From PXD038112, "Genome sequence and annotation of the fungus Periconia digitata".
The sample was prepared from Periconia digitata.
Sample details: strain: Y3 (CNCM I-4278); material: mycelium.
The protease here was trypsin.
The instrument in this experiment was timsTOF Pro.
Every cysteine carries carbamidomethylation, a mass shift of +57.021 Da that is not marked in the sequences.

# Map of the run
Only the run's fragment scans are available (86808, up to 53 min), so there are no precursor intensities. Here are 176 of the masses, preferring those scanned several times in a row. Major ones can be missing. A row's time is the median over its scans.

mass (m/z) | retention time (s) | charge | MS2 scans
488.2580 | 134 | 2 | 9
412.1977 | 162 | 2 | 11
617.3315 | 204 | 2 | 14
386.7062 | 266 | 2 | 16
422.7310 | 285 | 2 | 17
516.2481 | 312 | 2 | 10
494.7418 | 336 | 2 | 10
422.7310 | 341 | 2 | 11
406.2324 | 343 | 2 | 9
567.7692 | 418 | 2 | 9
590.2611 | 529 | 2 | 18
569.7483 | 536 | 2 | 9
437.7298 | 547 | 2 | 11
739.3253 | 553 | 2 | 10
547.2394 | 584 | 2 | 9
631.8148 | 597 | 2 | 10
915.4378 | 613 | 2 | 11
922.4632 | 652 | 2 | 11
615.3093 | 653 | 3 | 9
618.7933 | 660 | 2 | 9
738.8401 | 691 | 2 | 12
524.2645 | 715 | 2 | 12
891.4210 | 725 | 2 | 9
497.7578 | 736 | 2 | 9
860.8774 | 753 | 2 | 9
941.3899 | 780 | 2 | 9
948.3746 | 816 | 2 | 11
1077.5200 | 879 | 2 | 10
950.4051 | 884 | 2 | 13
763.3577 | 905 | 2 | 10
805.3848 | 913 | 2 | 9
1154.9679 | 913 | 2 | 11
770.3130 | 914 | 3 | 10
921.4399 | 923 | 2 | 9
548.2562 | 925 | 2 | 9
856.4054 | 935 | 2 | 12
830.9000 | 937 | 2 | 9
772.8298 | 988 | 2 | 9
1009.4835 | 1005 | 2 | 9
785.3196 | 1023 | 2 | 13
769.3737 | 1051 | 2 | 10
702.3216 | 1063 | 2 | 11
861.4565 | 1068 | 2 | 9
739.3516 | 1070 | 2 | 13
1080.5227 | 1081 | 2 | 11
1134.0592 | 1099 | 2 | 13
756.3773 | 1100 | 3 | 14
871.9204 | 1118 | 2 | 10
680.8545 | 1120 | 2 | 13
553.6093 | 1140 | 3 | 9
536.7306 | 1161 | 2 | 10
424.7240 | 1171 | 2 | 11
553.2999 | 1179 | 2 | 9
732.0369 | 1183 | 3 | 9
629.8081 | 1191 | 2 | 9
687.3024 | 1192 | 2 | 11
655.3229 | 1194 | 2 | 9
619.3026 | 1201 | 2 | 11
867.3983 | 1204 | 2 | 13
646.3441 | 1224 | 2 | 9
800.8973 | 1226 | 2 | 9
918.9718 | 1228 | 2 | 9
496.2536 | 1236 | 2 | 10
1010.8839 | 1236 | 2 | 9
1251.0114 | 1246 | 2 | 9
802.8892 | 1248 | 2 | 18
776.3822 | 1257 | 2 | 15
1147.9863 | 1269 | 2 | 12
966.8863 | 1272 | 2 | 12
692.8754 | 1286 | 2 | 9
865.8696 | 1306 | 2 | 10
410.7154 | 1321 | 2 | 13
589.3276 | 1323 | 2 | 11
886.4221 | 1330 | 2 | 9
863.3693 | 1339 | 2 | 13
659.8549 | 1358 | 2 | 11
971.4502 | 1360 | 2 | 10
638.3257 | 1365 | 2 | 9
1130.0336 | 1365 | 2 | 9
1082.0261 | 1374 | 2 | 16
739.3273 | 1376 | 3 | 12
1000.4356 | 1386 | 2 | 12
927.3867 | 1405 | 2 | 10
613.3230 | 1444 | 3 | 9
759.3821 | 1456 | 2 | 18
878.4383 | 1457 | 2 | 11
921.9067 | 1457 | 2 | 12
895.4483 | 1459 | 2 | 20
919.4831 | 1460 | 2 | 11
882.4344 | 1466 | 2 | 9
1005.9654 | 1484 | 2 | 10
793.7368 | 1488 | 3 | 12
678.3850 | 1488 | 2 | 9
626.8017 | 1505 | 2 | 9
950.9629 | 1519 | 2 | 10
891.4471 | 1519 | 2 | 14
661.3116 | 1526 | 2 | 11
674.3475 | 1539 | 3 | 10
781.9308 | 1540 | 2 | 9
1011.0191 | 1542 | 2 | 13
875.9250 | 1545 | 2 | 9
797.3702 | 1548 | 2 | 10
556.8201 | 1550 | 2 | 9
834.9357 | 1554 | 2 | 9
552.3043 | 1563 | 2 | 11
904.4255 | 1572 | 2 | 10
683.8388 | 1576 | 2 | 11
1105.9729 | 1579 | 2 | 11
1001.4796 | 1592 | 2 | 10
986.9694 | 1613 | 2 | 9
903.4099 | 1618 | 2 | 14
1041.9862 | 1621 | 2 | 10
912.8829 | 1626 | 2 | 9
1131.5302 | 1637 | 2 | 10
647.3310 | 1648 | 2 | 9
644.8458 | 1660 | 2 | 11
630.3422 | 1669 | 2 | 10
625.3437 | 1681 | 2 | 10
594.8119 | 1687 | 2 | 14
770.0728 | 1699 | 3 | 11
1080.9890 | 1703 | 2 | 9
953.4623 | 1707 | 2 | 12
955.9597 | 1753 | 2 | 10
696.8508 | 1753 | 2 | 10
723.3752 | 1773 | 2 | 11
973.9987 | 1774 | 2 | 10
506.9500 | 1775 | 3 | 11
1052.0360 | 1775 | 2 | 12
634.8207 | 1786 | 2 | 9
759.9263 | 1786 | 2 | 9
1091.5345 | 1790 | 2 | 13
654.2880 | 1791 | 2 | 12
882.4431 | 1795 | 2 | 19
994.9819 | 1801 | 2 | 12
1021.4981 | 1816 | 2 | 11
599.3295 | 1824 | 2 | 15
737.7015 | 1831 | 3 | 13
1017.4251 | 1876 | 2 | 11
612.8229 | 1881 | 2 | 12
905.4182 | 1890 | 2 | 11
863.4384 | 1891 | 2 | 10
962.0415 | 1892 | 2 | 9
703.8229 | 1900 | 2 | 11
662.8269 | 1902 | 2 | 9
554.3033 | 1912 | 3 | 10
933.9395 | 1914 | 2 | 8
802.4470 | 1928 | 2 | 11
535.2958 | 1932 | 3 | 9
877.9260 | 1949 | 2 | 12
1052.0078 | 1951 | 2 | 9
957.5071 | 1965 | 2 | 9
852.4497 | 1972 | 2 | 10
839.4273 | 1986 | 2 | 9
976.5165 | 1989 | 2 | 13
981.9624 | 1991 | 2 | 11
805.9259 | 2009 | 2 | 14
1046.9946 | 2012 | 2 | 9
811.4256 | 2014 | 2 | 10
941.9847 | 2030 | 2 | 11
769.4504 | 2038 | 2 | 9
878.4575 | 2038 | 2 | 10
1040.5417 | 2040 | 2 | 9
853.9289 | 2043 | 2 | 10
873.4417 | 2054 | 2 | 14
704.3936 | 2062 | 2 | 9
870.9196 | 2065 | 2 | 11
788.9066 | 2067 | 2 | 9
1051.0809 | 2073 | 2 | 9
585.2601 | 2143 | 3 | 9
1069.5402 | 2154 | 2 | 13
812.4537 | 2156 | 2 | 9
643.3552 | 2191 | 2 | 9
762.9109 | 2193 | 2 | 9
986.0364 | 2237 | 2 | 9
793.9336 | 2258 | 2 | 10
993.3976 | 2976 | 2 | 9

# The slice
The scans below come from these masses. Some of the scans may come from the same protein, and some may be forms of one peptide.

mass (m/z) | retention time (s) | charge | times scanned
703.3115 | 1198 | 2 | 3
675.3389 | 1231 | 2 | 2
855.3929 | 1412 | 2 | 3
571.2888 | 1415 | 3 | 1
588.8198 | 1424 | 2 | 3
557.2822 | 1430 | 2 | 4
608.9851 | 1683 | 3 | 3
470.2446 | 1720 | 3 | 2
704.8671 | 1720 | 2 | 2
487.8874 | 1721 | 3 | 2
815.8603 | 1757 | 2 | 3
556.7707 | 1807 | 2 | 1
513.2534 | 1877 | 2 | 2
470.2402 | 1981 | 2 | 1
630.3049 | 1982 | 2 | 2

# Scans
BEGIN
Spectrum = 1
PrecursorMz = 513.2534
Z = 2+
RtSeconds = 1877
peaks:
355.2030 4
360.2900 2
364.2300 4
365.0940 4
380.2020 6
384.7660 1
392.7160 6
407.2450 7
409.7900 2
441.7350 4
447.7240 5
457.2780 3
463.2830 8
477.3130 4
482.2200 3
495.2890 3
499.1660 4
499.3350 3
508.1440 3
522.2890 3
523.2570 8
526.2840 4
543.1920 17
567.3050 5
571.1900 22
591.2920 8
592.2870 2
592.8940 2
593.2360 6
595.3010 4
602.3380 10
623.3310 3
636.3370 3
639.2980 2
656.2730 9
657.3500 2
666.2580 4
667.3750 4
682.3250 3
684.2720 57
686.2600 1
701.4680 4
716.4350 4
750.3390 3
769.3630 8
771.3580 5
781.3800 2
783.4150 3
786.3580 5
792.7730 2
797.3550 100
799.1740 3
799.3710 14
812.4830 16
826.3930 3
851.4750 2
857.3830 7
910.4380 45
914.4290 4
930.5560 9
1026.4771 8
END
Identified fragments:
- int(CAHL), 482.22
- b(5), 571.19
- b(6)-H2O, 666.26
- b(6), 684.27
- a(7), 769.36
- b(7), 797.36
- b(8), 910.44
Likeliest peptide: DSCAHLLIP 75%
From: NADH dehydrogenase [ubiquinone] 1 beta subcomplex subunit 7 (PDIGIT_LOCUS5394, A0A9W4UCS5), if the peptide is right

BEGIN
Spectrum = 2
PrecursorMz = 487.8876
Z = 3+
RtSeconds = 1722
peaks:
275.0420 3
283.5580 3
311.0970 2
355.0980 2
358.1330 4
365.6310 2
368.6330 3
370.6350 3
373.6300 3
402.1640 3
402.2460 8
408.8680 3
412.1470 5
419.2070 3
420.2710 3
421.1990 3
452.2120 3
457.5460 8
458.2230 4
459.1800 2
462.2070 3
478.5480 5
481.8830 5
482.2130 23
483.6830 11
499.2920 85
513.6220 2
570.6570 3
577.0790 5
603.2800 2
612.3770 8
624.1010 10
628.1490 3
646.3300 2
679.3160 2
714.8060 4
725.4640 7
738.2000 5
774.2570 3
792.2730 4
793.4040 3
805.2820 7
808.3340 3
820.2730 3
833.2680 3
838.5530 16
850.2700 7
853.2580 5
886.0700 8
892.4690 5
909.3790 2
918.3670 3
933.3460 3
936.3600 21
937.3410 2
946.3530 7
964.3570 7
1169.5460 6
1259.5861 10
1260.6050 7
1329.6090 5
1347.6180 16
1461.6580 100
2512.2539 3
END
Identified fragments:
- y(3), 402.25
- parent-H2O³⁺, 481.88
- parent-NH3³⁺, 482.21
- y(4), 499.29
- y(5), 612.38
- b(5), 624.10
- y(6), 725.46
- y(7), 838.55
- b(7), 850.27
Likeliest peptide: DSCAHLLIPLNR + an iron(III) ion in place of three protons (+52.911 Da) (site open) 40%
From: NADH dehydrogenase [ubiquinone] 1 beta subcomplex subunit 7 (PDIGIT_LOCUS5394, A0A9W4UCS5), if the peptide is right

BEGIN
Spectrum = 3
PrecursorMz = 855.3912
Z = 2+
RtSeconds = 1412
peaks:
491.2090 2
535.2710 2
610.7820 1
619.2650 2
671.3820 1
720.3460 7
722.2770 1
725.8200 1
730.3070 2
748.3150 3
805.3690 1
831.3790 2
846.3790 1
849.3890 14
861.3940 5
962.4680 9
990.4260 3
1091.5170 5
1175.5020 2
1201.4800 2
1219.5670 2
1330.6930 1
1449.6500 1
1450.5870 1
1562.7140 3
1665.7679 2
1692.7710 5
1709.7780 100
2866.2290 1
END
Identified fragments:
- b(4), 491.21
- y(5), 535.27
- b(5), 619.27
- y(7), 720.35
- b(6)-H2O, 730.31
- b(6), 748.32
- y(8)-H2O, 831.38
- parent-H2O²⁺, 846.38
- y(8), 849.39
- b(7), 861.39
- y(9), 962.47
- b(8), 990.43
- y(10), 1091.52
- b(10), 1175.50
- y(11), 1219.57
- y(13), 1449.65
- y(14), 1562.71
- parent, 1709.78
Likeliest peptide: FLDDQEIEGQEATSK 99%
From: GYF domain-containing protein (PDIGIT_LOCUS6418, A0A9W4XLY1)

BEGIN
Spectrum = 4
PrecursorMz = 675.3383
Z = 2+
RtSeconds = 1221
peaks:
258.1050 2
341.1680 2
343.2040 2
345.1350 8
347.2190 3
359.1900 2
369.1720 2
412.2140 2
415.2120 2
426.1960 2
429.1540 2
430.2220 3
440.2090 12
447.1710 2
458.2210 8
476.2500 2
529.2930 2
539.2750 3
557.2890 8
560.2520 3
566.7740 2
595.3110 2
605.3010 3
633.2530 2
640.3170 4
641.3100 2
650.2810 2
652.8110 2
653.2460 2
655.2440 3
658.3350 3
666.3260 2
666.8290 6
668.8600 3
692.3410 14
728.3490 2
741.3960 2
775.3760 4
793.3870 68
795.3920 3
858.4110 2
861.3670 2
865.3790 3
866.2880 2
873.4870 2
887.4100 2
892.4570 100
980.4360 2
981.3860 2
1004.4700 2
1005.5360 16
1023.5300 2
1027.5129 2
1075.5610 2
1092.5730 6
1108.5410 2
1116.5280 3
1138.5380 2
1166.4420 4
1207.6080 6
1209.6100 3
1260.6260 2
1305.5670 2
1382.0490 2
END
Identified fragments:
- b(3), 258.11
- b(4), 345.14
- int(DSIV), 415.21
- b(5)-H2O, 440.21
- int(TSEE), 447.17
- b(5), 458.22
- a(6), 529.29
- b(6)-H2O, 539.28
- b(6), 557.29
- y(5), 605.30
- b(7)-H2O, 640.32
- b(7), 658.34
- parent-H2O²⁺, 666.33
- parent-NH3²⁺, 666.83
- y(6), 692.34
- y(7)-H2O, 775.38
- y(7), 793.39
- y(8), 892.46
- y(9), 1005.54
- y(10), 1092.57
- b(11), 1116.53
- y(11), 1207.61
- y(12)-H2O, 1260.63
Likeliest peptide: AADSIVTSEELSK 99%
From: GYF domain-containing protein (PDIGIT_LOCUS6418, A0A9W4XLY1)

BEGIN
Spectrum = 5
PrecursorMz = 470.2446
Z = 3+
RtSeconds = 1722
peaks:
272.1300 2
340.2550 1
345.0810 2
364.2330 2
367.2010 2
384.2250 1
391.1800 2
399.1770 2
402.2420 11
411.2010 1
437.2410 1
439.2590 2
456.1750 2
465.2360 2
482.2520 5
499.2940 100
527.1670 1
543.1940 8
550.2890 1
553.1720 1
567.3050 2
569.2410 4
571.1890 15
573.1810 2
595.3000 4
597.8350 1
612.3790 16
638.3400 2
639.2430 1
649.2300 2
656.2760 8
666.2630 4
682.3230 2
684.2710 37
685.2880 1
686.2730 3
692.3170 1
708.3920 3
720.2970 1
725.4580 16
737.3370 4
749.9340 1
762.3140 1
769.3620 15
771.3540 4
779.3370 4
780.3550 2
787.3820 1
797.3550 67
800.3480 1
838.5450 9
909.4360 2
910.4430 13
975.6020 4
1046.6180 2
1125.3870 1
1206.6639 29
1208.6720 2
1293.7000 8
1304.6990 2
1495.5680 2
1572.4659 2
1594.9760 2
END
Identified fragments:
- y(2)-NH3, 272.13
- int(LLI), 340.26
- b(3)-H2O, 345.08
- int(HLL), 364.23
- b(7)²⁺, 399.18
- y(3), 402.24
- y(4), 499.29
- a(5), 543.19
- b(5)-H2O, 553.17
- b(5), 571.19
- y(5), 612.38
- a(6), 656.28
- b(6)-H2O, 666.26
- b(6), 684.27
- y(6), 725.46
- a(7), 769.36
- b(7)-H2O, 779.34
- b(7), 797.36
- y(7), 838.55
- b(8), 910.44
- y(8), 975.60
- y(10), 1206.66
- y(11), 1293.70
Likeliest peptide: DSCAHLLIPLNR 99%
From: NADH dehydrogenase [ubiquinone] 1 beta subcomplex subunit 7 (PDIGIT_LOCUS5394, A0A9W4UCS5)

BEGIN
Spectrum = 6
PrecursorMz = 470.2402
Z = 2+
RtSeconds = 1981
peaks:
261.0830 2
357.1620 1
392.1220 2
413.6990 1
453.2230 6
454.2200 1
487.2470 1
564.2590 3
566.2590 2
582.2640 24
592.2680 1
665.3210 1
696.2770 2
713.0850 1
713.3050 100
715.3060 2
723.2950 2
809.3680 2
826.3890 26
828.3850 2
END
Identified fragments:
- y(5)²⁺, 357.16
- y(6)²⁺, 413.70
- y(3), 453.22
- b(4), 487.25
- y(4)-H2O, 564.26
- y(4), 582.26
- y(5)-NH3, 696.28
- y(5), 713.31
- y(6)-NH3, 809.37
- y(6), 826.39
Likeliest peptide: LLMEMFR 99%
From: 4Fe-4S ferredoxin-type domain-containing protein (PDIGIT_LOCUS8052, A0A9W4UH92)

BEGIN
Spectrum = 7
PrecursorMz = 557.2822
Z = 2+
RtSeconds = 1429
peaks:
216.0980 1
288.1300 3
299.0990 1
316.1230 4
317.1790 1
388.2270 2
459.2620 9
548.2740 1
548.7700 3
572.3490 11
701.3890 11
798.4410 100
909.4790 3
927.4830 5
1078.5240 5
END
Identified fragments:
- a(2), 288.13
- b(2), 316.12
- y(4), 388.23
- y(5), 459.26
- parent-H2O²⁺, 548.27
- parent-NH3²⁺, 548.77
- y(6), 572.35
- y(7), 701.39
- y(8), 798.44
- y(9)-H2O, 909.48
- y(9), 927.48
Likeliest peptide: WEPEIAAAAR 99%
From: 4Fe-4S ferredoxin-type domain-containing protein (PDIGIT_LOCUS8052, A0A9W4UH92)

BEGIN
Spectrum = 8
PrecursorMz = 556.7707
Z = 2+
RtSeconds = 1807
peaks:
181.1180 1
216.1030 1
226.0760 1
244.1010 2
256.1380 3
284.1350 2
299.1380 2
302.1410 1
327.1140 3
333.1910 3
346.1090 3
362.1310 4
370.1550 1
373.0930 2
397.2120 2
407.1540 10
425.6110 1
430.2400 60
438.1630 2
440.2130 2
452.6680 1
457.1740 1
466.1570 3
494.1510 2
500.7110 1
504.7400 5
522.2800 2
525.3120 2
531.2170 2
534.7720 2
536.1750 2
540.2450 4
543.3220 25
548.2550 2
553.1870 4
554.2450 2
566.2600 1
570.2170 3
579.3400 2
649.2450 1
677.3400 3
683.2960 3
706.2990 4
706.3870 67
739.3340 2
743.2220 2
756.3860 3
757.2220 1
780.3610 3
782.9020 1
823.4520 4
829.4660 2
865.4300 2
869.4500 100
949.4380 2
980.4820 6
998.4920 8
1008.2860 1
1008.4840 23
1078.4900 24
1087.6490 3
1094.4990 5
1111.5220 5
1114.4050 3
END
Identified fragments:
- int(PW), 284.14
- y(2), 333.19
- b(3), 407.15
- y(3), 430.24
- int(YYL), 440.21
- y(4)-H2O, 525.31
- y(4), 543.32
- parent-NH3²⁺, 548.26
- b(4)-NH3, 553.19
- b(4), 570.22
- b(5), 683.30
- y(5), 706.39
- b(6), 780.36
- y(6), 869.45
- y(7)-H2O, 980.48
- y(7), 998.49
Likeliest peptide: NEYYLPWK 99%
From: NADH dehydrogenase [ubiquinone] 1 beta subcomplex subunit 7 (PDIGIT_LOCUS5394, A0A9W4UCS5)

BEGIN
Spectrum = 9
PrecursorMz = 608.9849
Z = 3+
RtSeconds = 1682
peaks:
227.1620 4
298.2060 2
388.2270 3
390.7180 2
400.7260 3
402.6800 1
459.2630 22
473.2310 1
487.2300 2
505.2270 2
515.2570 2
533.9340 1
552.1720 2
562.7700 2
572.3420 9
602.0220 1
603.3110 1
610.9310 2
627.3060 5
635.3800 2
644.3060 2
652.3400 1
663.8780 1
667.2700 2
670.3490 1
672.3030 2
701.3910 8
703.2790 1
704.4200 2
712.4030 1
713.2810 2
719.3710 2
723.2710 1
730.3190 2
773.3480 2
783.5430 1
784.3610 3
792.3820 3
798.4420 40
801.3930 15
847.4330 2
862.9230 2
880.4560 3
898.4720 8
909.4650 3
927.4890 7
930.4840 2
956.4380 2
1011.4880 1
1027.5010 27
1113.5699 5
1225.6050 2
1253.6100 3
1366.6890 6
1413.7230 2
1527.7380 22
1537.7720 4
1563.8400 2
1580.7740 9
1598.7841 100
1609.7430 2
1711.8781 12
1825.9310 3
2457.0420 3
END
Compared with scan 7, the neutral mass is about 711.38 Da heavier. The peaks in common include that scan's y(4), y(5), y(6), y(7), y(8) and y(9). Moved by the same mass: scan 7's b(2) to 1027.50 (b(9) here).
Identified fragments:
- b(3), 298.21
- y(4), 388.23
- y(8)-H2O²⁺, 390.72
- y(5), 459.26
- int(GDKW), 487.23
- y(6), 572.34
- parent-NH3³⁺, 603.31
- b(11)²⁺, 627.31
- y(12)-NH3²⁺, 670.35
- y(7), 701.39
- b(7), 712.40
- b(13)²⁺, 719.37
- y(8), 798.44
- y(16)-H2O²⁺, 847.43
- b(8)-H2O, 880.46
- b(8), 898.47
- y(9)-H2O, 909.47
- y(9), 927.49
- b(9), 1027.50
- y(10), 1113.57
- b(11), 1253.61
- b(12), 1366.69
- y(13), 1413.72
- y(14), 1527.74
- y(15)-H2O, 1580.77
- y(15), 1598.78
- y(16), 1711.88
Likeliest peptide: LLANGDKWEPEIAAAAR 99%
From: 4Fe-4S ferredoxin-type domain-containing protein (PDIGIT_LOCUS8052, A0A9W4UH92)

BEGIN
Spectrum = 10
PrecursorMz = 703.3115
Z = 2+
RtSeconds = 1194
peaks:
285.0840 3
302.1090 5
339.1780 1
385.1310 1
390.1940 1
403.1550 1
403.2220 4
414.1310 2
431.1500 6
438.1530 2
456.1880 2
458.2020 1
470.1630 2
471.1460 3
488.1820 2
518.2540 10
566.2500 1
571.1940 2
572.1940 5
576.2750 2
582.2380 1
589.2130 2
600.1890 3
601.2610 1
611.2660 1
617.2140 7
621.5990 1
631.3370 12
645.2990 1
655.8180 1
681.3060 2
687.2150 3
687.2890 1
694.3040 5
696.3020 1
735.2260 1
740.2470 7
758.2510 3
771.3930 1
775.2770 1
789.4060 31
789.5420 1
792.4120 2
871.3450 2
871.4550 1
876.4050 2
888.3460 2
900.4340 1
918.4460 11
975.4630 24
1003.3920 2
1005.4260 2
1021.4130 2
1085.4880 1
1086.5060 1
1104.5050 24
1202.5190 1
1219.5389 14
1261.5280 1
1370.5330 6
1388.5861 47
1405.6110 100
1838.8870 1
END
Identified fragments:
- b(2), 302.11
- a(3), 403.16
- y(4), 403.22
- b(3), 431.15
- b(4)-H2O, 470.16
- b(4), 488.18
- y(5), 518.25
- y(12)-H2O²⁺, 601.26
- b(5), 617.21
- y(6), 631.34
- parent-H2O²⁺, 694.30
- y(8)-H2O, 771.39
- b(7), 775.28
- y(8), 789.41
- y(9)-H2O, 900.43
- y(9), 918.45
- y(10), 975.46
- b(9), 1003.39
- y(11)-H2O, 1086.51
- y(11), 1104.51
- y(12)-NH3, 1202.52
- y(12), 1219.54
- parent, 1405.61
Likeliest peptide: WDEGESALDQAGK 99%
From: 4Fe-4S ferredoxin-type domain-containing protein (PDIGIT_LOCUS8052, A0A9W4UH92)

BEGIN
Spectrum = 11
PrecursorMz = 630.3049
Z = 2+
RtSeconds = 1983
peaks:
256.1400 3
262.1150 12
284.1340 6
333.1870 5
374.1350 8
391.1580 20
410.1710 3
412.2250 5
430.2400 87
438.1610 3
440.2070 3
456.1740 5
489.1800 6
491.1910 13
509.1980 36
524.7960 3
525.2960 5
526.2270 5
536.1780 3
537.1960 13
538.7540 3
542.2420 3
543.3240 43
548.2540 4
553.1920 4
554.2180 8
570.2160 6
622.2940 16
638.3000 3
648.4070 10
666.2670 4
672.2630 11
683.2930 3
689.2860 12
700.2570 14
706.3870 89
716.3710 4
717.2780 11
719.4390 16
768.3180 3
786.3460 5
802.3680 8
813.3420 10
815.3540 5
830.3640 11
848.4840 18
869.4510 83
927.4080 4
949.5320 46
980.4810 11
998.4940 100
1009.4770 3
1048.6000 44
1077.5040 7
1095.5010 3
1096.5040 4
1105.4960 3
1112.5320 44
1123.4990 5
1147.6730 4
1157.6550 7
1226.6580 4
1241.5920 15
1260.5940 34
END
Compared with scan 8, the neutral mass is about 147.07 Da heavier. The peaks in common include scan 8's y(2), y(3), y(4), y(5), y(6) and y(7). Moved by the same mass: scan 8's b(3) to 554.22 (b(4) here), b(4) to 717.28 (b(5) here), b(5) to 830.36 (b(6) here), b(6) to 927.41 (b(7) here).
Identified fragments:
- int(PW-CO), 256.14
- b(2), 262.12
- int(PW), 284.13
- y(2), 333.19
- b(3)-NH3, 374.14
- b(3), 391.16
- y(3), 430.24
- int(EYY-H2O), 438.16
- int(EYY), 456.17
- a(4), 526.23
- b(4)-NH3, 537.20
- y(4), 543.32
- y(8)-NH3²⁺, 548.25
- b(4), 554.22
- int(NEYY), 570.22
- a(5), 689.29
- b(5)-NH3, 700.26
- y(5), 706.39
- b(5), 717.28
- a(6), 802.37
- b(6)-NH3, 813.34
- b(6), 830.36
- y(6), 869.45
- b(7), 927.41
- y(7)-H2O, 980.48
- y(7), 998.49
- y(8), 1112.53
Likeliest peptide: FNEYYLPWK 99%
From: NADH dehydrogenase [ubiquinone] 1 beta subcomplex subunit 7 (PDIGIT_LOCUS5394, A0A9W4UCS5)

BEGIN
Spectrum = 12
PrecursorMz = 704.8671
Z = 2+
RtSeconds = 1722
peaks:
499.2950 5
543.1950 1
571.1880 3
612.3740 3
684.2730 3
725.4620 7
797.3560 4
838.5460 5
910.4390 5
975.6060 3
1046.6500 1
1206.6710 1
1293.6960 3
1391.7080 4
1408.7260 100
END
The same neutral mass as scan 5, in a different charge state and at about the same time. The peaks in common include scan 5's b(8), y(4), y(5), y(6), y(7), y(8), y(10) and y(11).
Identified fragments:
- y(4), 499.30
- a(5), 543.20
- b(5), 571.19
- y(5), 612.37
- b(6), 684.27
- y(6), 725.46
- b(7), 797.36
- y(7), 838.55
- b(8), 910.44
- y(8), 975.61
- y(10), 1206.67
- y(11), 1293.70
- parent, 1408.73
Likeliest peptide: DSCAHLLIPLNR 99%
From: NADH dehydrogenase [ubiquinone] 1 beta subcomplex subunit 7 (PDIGIT_LOCUS5394, A0A9W4UCS5)

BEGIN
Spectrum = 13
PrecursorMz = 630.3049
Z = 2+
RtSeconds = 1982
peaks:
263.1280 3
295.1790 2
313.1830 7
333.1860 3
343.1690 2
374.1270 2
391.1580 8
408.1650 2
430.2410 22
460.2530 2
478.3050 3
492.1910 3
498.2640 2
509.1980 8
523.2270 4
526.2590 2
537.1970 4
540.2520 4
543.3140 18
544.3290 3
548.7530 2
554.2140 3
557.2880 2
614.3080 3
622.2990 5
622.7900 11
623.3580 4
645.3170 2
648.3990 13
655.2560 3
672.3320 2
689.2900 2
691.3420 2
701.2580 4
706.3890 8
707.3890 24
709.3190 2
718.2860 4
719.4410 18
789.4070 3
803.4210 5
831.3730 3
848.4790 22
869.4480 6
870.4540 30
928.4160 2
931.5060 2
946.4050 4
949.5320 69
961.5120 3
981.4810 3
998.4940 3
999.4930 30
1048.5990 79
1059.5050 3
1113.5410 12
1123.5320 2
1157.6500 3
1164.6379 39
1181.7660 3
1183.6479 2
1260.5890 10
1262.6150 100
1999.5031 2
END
The same precursor as scan 11 and at about the same time. The peaks in common include that scan's b(3), b(4), y(2), y(3), y(4), y(5), y(6) and y(7).
Identified fragments:
- y(2), 333.19
- b(3)-NH3, 374.13
- b(3), 391.16
- y(3), 430.24
- b(4)-NH3, 537.20
- y(4), 543.31
- b(4), 554.21
- y(5), 706.39
- y(6), 869.45
- y(7)-NH3, 981.48
- y(7), 998.49
Likeliest peptide: FNEYYLPWK 90%
From: NADH dehydrogenase [ubiquinone] 1 beta subcomplex subunit 7 (PDIGIT_LOCUS5394, A0A9W4UCS5)

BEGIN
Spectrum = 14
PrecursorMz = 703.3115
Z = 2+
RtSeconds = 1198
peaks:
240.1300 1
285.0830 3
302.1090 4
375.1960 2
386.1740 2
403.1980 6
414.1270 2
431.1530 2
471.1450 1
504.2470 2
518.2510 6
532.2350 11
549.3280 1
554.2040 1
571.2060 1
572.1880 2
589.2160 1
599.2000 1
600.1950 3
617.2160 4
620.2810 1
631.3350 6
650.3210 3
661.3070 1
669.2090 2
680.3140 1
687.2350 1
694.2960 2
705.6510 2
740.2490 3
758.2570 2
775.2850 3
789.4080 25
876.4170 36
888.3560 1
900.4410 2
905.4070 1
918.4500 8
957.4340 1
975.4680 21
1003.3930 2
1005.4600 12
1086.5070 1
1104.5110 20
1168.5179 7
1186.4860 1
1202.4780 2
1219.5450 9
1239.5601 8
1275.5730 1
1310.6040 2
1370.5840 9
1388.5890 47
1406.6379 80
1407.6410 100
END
Same precursor as scan 10 and at about the same time. Shared peaks include that scan's b(9), y(5), y(6), y(8), y(9), y(10), y(11) and y(12).
Identified fragments:
- b(2), 302.11
- b(3), 431.15
- y(5), 518.25
- b(5)-H2O, 599.20
- b(5), 617.22
- y(6), 631.34
- parent-H2O²⁺, 694.30
- b(7), 775.29
- y(8), 789.41
- b(8), 888.36
- y(9)-H2O, 900.44
- y(9), 918.45
- y(10), 975.47
- b(9), 1003.39
- y(11)-H2O, 1086.51
- y(11), 1104.51
- b(11), 1202.48
- y(12), 1219.55
Likeliest peptide: WDEGESALDQAGK 99%
From: 4Fe-4S ferredoxin-type domain-containing protein (PDIGIT_LOCUS8052, A0A9W4UH92)

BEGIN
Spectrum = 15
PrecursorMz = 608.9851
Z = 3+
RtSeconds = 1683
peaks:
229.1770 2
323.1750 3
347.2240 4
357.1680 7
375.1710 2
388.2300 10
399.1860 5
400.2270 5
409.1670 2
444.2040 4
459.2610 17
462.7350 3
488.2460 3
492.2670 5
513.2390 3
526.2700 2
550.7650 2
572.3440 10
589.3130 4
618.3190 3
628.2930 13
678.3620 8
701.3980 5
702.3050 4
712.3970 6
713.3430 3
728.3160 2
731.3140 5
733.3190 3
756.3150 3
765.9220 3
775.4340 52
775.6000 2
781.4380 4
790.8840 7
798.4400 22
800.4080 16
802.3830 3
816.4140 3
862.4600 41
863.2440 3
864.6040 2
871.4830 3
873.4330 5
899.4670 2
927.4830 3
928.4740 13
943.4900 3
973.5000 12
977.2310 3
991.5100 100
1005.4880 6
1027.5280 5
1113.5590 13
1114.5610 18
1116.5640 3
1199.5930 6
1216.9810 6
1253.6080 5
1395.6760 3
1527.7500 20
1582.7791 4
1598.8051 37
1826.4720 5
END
Same precursor as scan 9 and at about the same time. Recurring here: that scan's y(5), y(6), y(7), y(8), y(9), y(10), y(14) and y(15).
Identified fragments:
- y(4), 388.23
- y(5), 459.26
- y(6), 572.34
- y(7), 701.40
- b(7), 712.40
- y(15)-H2O²⁺, 790.88
- y(8), 798.44
- y(9), 927.48
- b(9), 1027.53
- y(10), 1113.56
- b(11), 1253.61
- y(13)-H2O, 1395.68
- y(14), 1527.75
- y(15), 1598.81
Likeliest peptide: LLANGDKWEPEIAAAAR 99%
From: 4Fe-4S ferredoxin-type domain-containing protein (PDIGIT_LOCUS8052, A0A9W4UH92)
Probable co-eluting peptide: NIESPSMLSLK, charge 2, m/z 609.82; its peaks: b(4) 444.20, b(6) 628.29, y(7) 775.43, y(8) 862.46, y(9) 991.51

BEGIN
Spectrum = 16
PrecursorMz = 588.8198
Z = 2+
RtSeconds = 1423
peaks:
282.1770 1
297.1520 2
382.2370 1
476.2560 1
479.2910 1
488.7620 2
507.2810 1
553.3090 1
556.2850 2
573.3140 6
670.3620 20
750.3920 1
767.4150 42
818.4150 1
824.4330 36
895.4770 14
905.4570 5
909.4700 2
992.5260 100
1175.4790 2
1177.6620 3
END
Identified fragments:
- b(3), 282.18
- y(4), 476.26
- a(6), 479.29
- b(6), 507.28
- y(11)²⁺, 553.31
- y(5)-NH3, 556.29
- y(5), 573.31
- y(6), 670.36
- y(7)-NH3, 750.39
- y(7), 767.42
- y(8), 824.43
- y(9), 895.48
- y(10), 992.53
Likeliest peptide: ALPAGPPPPGFR 99%
From: 4Fe-4S ferredoxin-type domain-containing protein (PDIGIT_LOCUS8052, A0A9W4UH92)

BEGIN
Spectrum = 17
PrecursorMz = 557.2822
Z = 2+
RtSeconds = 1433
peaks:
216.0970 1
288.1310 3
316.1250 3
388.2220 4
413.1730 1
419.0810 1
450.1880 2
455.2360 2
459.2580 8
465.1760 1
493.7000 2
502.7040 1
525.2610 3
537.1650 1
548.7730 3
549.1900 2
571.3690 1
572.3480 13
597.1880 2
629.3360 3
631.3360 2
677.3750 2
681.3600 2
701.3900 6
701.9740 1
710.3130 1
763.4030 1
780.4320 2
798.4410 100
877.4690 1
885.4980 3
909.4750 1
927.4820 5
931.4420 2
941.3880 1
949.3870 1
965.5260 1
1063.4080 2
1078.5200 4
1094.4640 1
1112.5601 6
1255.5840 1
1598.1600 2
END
Same precursor as scan 7 and at about the same time. Shared peaks include that scan's b(2), y(6), y(7), y(8) and y(9).
Identified fragments:
- a(2), 288.13
- b(2), 316.13
- y(9)-H2O²⁺, 455.24
- parent-NH3²⁺, 548.77
- y(6), 572.35
- y(7), 701.39
- y(8)-H2O, 780.43
- y(8), 798.44
- y(9)-H2O, 909.48
- y(9), 927.48
Likeliest peptide: WEPEIAAAAR 90%
From: 4Fe-4S ferredoxin-type domain-containing protein (PDIGIT_LOCUS8052, A0A9W4UH92)

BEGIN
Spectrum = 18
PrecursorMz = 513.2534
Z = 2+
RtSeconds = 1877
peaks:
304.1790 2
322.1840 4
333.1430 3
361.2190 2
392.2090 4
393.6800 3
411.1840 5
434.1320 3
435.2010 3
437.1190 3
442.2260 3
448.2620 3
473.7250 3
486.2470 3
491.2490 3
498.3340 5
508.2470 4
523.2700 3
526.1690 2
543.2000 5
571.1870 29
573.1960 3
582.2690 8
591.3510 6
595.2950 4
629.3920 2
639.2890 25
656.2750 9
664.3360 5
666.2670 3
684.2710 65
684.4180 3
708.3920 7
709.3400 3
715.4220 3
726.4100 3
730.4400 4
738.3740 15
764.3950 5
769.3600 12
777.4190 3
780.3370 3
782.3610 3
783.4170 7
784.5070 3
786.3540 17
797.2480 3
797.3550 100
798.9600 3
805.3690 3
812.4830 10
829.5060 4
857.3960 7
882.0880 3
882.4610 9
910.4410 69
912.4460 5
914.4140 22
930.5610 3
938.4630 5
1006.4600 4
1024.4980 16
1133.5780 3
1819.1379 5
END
Against scan 5, the neutral mass is about 383.22 Da lighter. The peaks in common include scan 5's b(5), b(6), b(7) and b(8).
Identified fragments:
- int(AHL), 322.18
- b(4), 434.13
- b(5), 571.19
- a(6), 656.28
- b(6)-H2O, 666.27
- b(6), 684.27
- a(7), 769.36
- b(7), 797.36
- b(8), 910.44
Likeliest peptide: DSCAHLLIP 95%
From: NADH dehydrogenase [ubiquinone] 1 beta subcomplex subunit 7 (PDIGIT_LOCUS5394, A0A9W4UCS5)

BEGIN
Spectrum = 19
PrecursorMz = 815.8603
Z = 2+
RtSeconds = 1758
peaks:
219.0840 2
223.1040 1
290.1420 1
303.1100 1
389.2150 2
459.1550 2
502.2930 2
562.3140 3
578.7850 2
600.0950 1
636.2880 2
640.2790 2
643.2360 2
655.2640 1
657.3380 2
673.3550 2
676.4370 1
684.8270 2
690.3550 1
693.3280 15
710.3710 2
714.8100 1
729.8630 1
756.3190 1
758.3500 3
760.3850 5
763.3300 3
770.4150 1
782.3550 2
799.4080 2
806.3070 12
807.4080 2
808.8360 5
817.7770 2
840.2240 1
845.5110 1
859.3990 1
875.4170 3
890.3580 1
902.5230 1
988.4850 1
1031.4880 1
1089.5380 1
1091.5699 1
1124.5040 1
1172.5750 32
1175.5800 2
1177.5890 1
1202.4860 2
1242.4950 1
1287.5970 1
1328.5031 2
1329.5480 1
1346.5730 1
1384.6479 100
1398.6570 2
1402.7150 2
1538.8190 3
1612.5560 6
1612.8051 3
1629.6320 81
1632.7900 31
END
Identified fragments:
- a(2), 219.08
- y(5), 389.22
- b(4), 459.16
- y(6), 502.29
- b(6), 643.24
- b(7), 756.32
- y(15)²⁺, 758.35
- y(8), 760.39
- y(9), 875.42
- y(10), 988.49
- y(12), 1172.58
- b(11), 1242.50
- y(13), 1287.60
- y(14), 1384.65
Likeliest peptide: DMPDPSLDEEIGAGGK 99%
From: GYF domain-containing protein (PDIGIT_LOCUS6418, A0A9W4XLY1)

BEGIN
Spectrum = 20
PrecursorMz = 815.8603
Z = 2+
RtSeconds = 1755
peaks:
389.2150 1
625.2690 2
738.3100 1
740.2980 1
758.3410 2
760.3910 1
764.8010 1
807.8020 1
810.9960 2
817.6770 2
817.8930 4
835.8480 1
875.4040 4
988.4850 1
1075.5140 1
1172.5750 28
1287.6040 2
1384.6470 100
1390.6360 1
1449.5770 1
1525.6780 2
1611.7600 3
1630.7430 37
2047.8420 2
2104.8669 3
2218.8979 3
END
The same precursor as scan 19 and at about the same time. Shared peaks include scan 19's y(5), y(8), y(9), y(10), y(12), y(13), y(14) and y(15)²⁺.
Identified fragments:
- y(5), 389.22
- b(7)-H2O, 738.31
- y(15)²⁺, 758.34
- y(8), 760.39
- y(9), 875.40
- y(10), 988.49
- y(11), 1075.51
- y(12), 1172.58
- y(13), 1287.60
- y(14), 1384.65
Likeliest peptide: DMPDPSLDEEIGAGGK 99%
From: GYF domain-containing protein (PDIGIT_LOCUS6418, A0A9W4XLY1)

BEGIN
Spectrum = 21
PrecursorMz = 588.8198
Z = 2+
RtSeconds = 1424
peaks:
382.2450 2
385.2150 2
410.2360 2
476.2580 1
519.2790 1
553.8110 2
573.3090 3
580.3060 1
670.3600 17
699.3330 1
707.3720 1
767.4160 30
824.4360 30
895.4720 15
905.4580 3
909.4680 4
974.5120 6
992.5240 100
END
The same precursor as scan 16 and at about the same time. The peaks in common include that scan's y(4), y(5), y(6), y(7), y(8), y(9) and y(10).
Identified fragments:
- a(5), 382.25
- b(5), 410.24
- y(4), 476.26
- y(5), 573.31
- parent-NH3²⁺, 580.31
- y(6), 670.36
- y(7), 767.42
- y(8), 824.44
- y(9), 895.47
- y(10), 992.52
Likeliest peptide: ALPAGPPPPGFR 99%
From: 4Fe-4S ferredoxin-type domain-containing protein (PDIGIT_LOCUS8052, A0A9W4UH92)

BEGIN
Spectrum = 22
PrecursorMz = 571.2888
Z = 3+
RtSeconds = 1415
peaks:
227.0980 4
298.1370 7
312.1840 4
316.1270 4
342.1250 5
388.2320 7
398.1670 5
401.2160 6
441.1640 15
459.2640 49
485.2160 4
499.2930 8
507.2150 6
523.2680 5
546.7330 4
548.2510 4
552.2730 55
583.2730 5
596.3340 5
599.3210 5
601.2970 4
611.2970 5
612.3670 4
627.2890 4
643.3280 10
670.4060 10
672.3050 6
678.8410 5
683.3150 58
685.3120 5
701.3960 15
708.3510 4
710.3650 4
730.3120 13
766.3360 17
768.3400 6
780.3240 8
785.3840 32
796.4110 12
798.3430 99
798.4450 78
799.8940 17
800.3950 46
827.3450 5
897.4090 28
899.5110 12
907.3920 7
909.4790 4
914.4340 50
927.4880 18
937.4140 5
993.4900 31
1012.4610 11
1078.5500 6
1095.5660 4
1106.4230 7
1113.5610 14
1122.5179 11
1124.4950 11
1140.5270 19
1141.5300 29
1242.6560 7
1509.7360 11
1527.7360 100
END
Compared with scan 9, this peptide measures about 113.09 Da lighter. Shared peaks include scan 9's y(4), y(5), y(7), y(8), y(9), y(10) and y(14). Moved by the same mass: scan 9's b(7) to 599.32 (b(6) here), b(8) to 785.38 (b(7) here), b(11) to 1140.53 (b(10) here).
Identified fragments:
- int(WE), 316.13
- y(4), 388.23
- y(5), 459.26
- b(6), 599.32
- y(12)²⁺, 678.84
- y(7), 701.40
- b(7), 785.38
- y(8), 798.45
- y(15)²⁺, 799.89
- b(8)-NH3, 897.41
- y(9)-H2O, 909.48
- b(8), 914.43
- y(9), 927.49
- b(9)-H2O, 993.49
- y(10)-H2O, 1095.57
- y(10), 1113.56
- b(10)-H2O, 1122.52
- b(10), 1140.53
- y(14)-H2O, 1509.74
- y(14), 1527.74
Likeliest peptide: LANGDKWEPEIAAAAR 99%
From: 4Fe-4S ferredoxin-type domain-containing protein (PDIGIT_LOCUS8052, A0A9W4UH92)

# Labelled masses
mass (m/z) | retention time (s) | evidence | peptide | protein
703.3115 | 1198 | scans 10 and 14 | WDEGESALDQAGK | 4Fe-4S ferredoxin-type domain-containing protein (A0A9W4UH92)
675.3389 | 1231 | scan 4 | AADSIVTSEELSK | GYF domain-containing protein (A0A9W4XLY1)
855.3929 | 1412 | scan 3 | FLDDQEIEGQEATSK | GYF domain-containing protein (A0A9W4XLY1)
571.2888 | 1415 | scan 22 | LANGDKWEPEIAAAAR | 4Fe-4S ferredoxin-type domain-containing protein (A0A9W4UH92)
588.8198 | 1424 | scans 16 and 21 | ALPAGPPPPGFR | 4Fe-4S ferredoxin-type domain-containing protein (A0A9W4UH92)
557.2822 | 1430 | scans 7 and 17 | WEPEIAAAAR | 4Fe-4S ferredoxin-type domain-containing protein (A0A9W4UH92)
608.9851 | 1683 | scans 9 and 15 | LLANGDKWEPEIAAAAR | 4Fe-4S ferredoxin-type domain-containing protein (A0A9W4UH92)
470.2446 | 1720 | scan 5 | DSCAHLLIPLNR | NADH dehydrogenase [ubiquinone] 1 beta subcomplex subunit 7 (A0A9W4UCS5)
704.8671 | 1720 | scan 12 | DSCAHLLIPLNR | NADH dehydrogenase [ubiquinone] 1 beta subcomplex subunit 7 (A0A9W4UCS5)
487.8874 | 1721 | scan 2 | DSCAHLLIPLNR + an iron(III) ion in place of three protons (+52.911 Da) (site open) (only a guess) | NADH dehydrogenase [ubiquinone] 1 beta subcomplex subunit 7 (A0A9W4UCS5), if the peptide is right
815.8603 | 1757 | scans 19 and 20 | DMPDPSLDEEIGAGGK | GYF domain-containing protein (A0A9W4XLY1)
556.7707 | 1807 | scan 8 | NEYYLPWK | NADH dehydrogenase [ubiquinone] 1 beta subcomplex subunit 7 (A0A9W4UCS5)
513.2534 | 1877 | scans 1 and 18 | DSCAHLLIP | NADH dehydrogenase [ubiquinone] 1 beta subcomplex subunit 7 (A0A9W4UCS5)
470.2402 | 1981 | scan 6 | LLMEMFR | 4Fe-4S ferredoxin-type domain-containing protein (A0A9W4UH92)
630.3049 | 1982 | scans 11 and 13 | FNEYYLPWK | NADH dehydrogenase [ubiquinone] 1 beta subcomplex subunit 7 (A0A9W4UCS5)

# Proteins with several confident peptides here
- Scans 3, 4, 19 and 20: 3 peptides of GYF domain-containing protein (PDIGIT_LOCUS6418, A0A9W4XLY1). These scans cover residues 140-154, 189-204 and 274-286 of its 450 residues.
- Scans 5, 8, 11, 12, 13 and 18: 4 peptides of NADH dehydrogenase [ubiquinone] 1 beta subcomplex subunit 7 (PDIGIT_LOCUS5394, A0A9W4UCS5). These scans cover residues 12-23 and 26-34 of its 58 residues. Scans 1 and 2 may belong here too.
- Scans 6, 7, 9, 10, 14, 15, 16, 17, 21 and 22: 6 peptides of 4Fe-4S ferredoxin-type domain-containing protein (PDIGIT_LOCUS8052, A0A9W4UH92). These scans cover residues 47-58, 65-77, 80-86 and 208-224 of its 230 residues.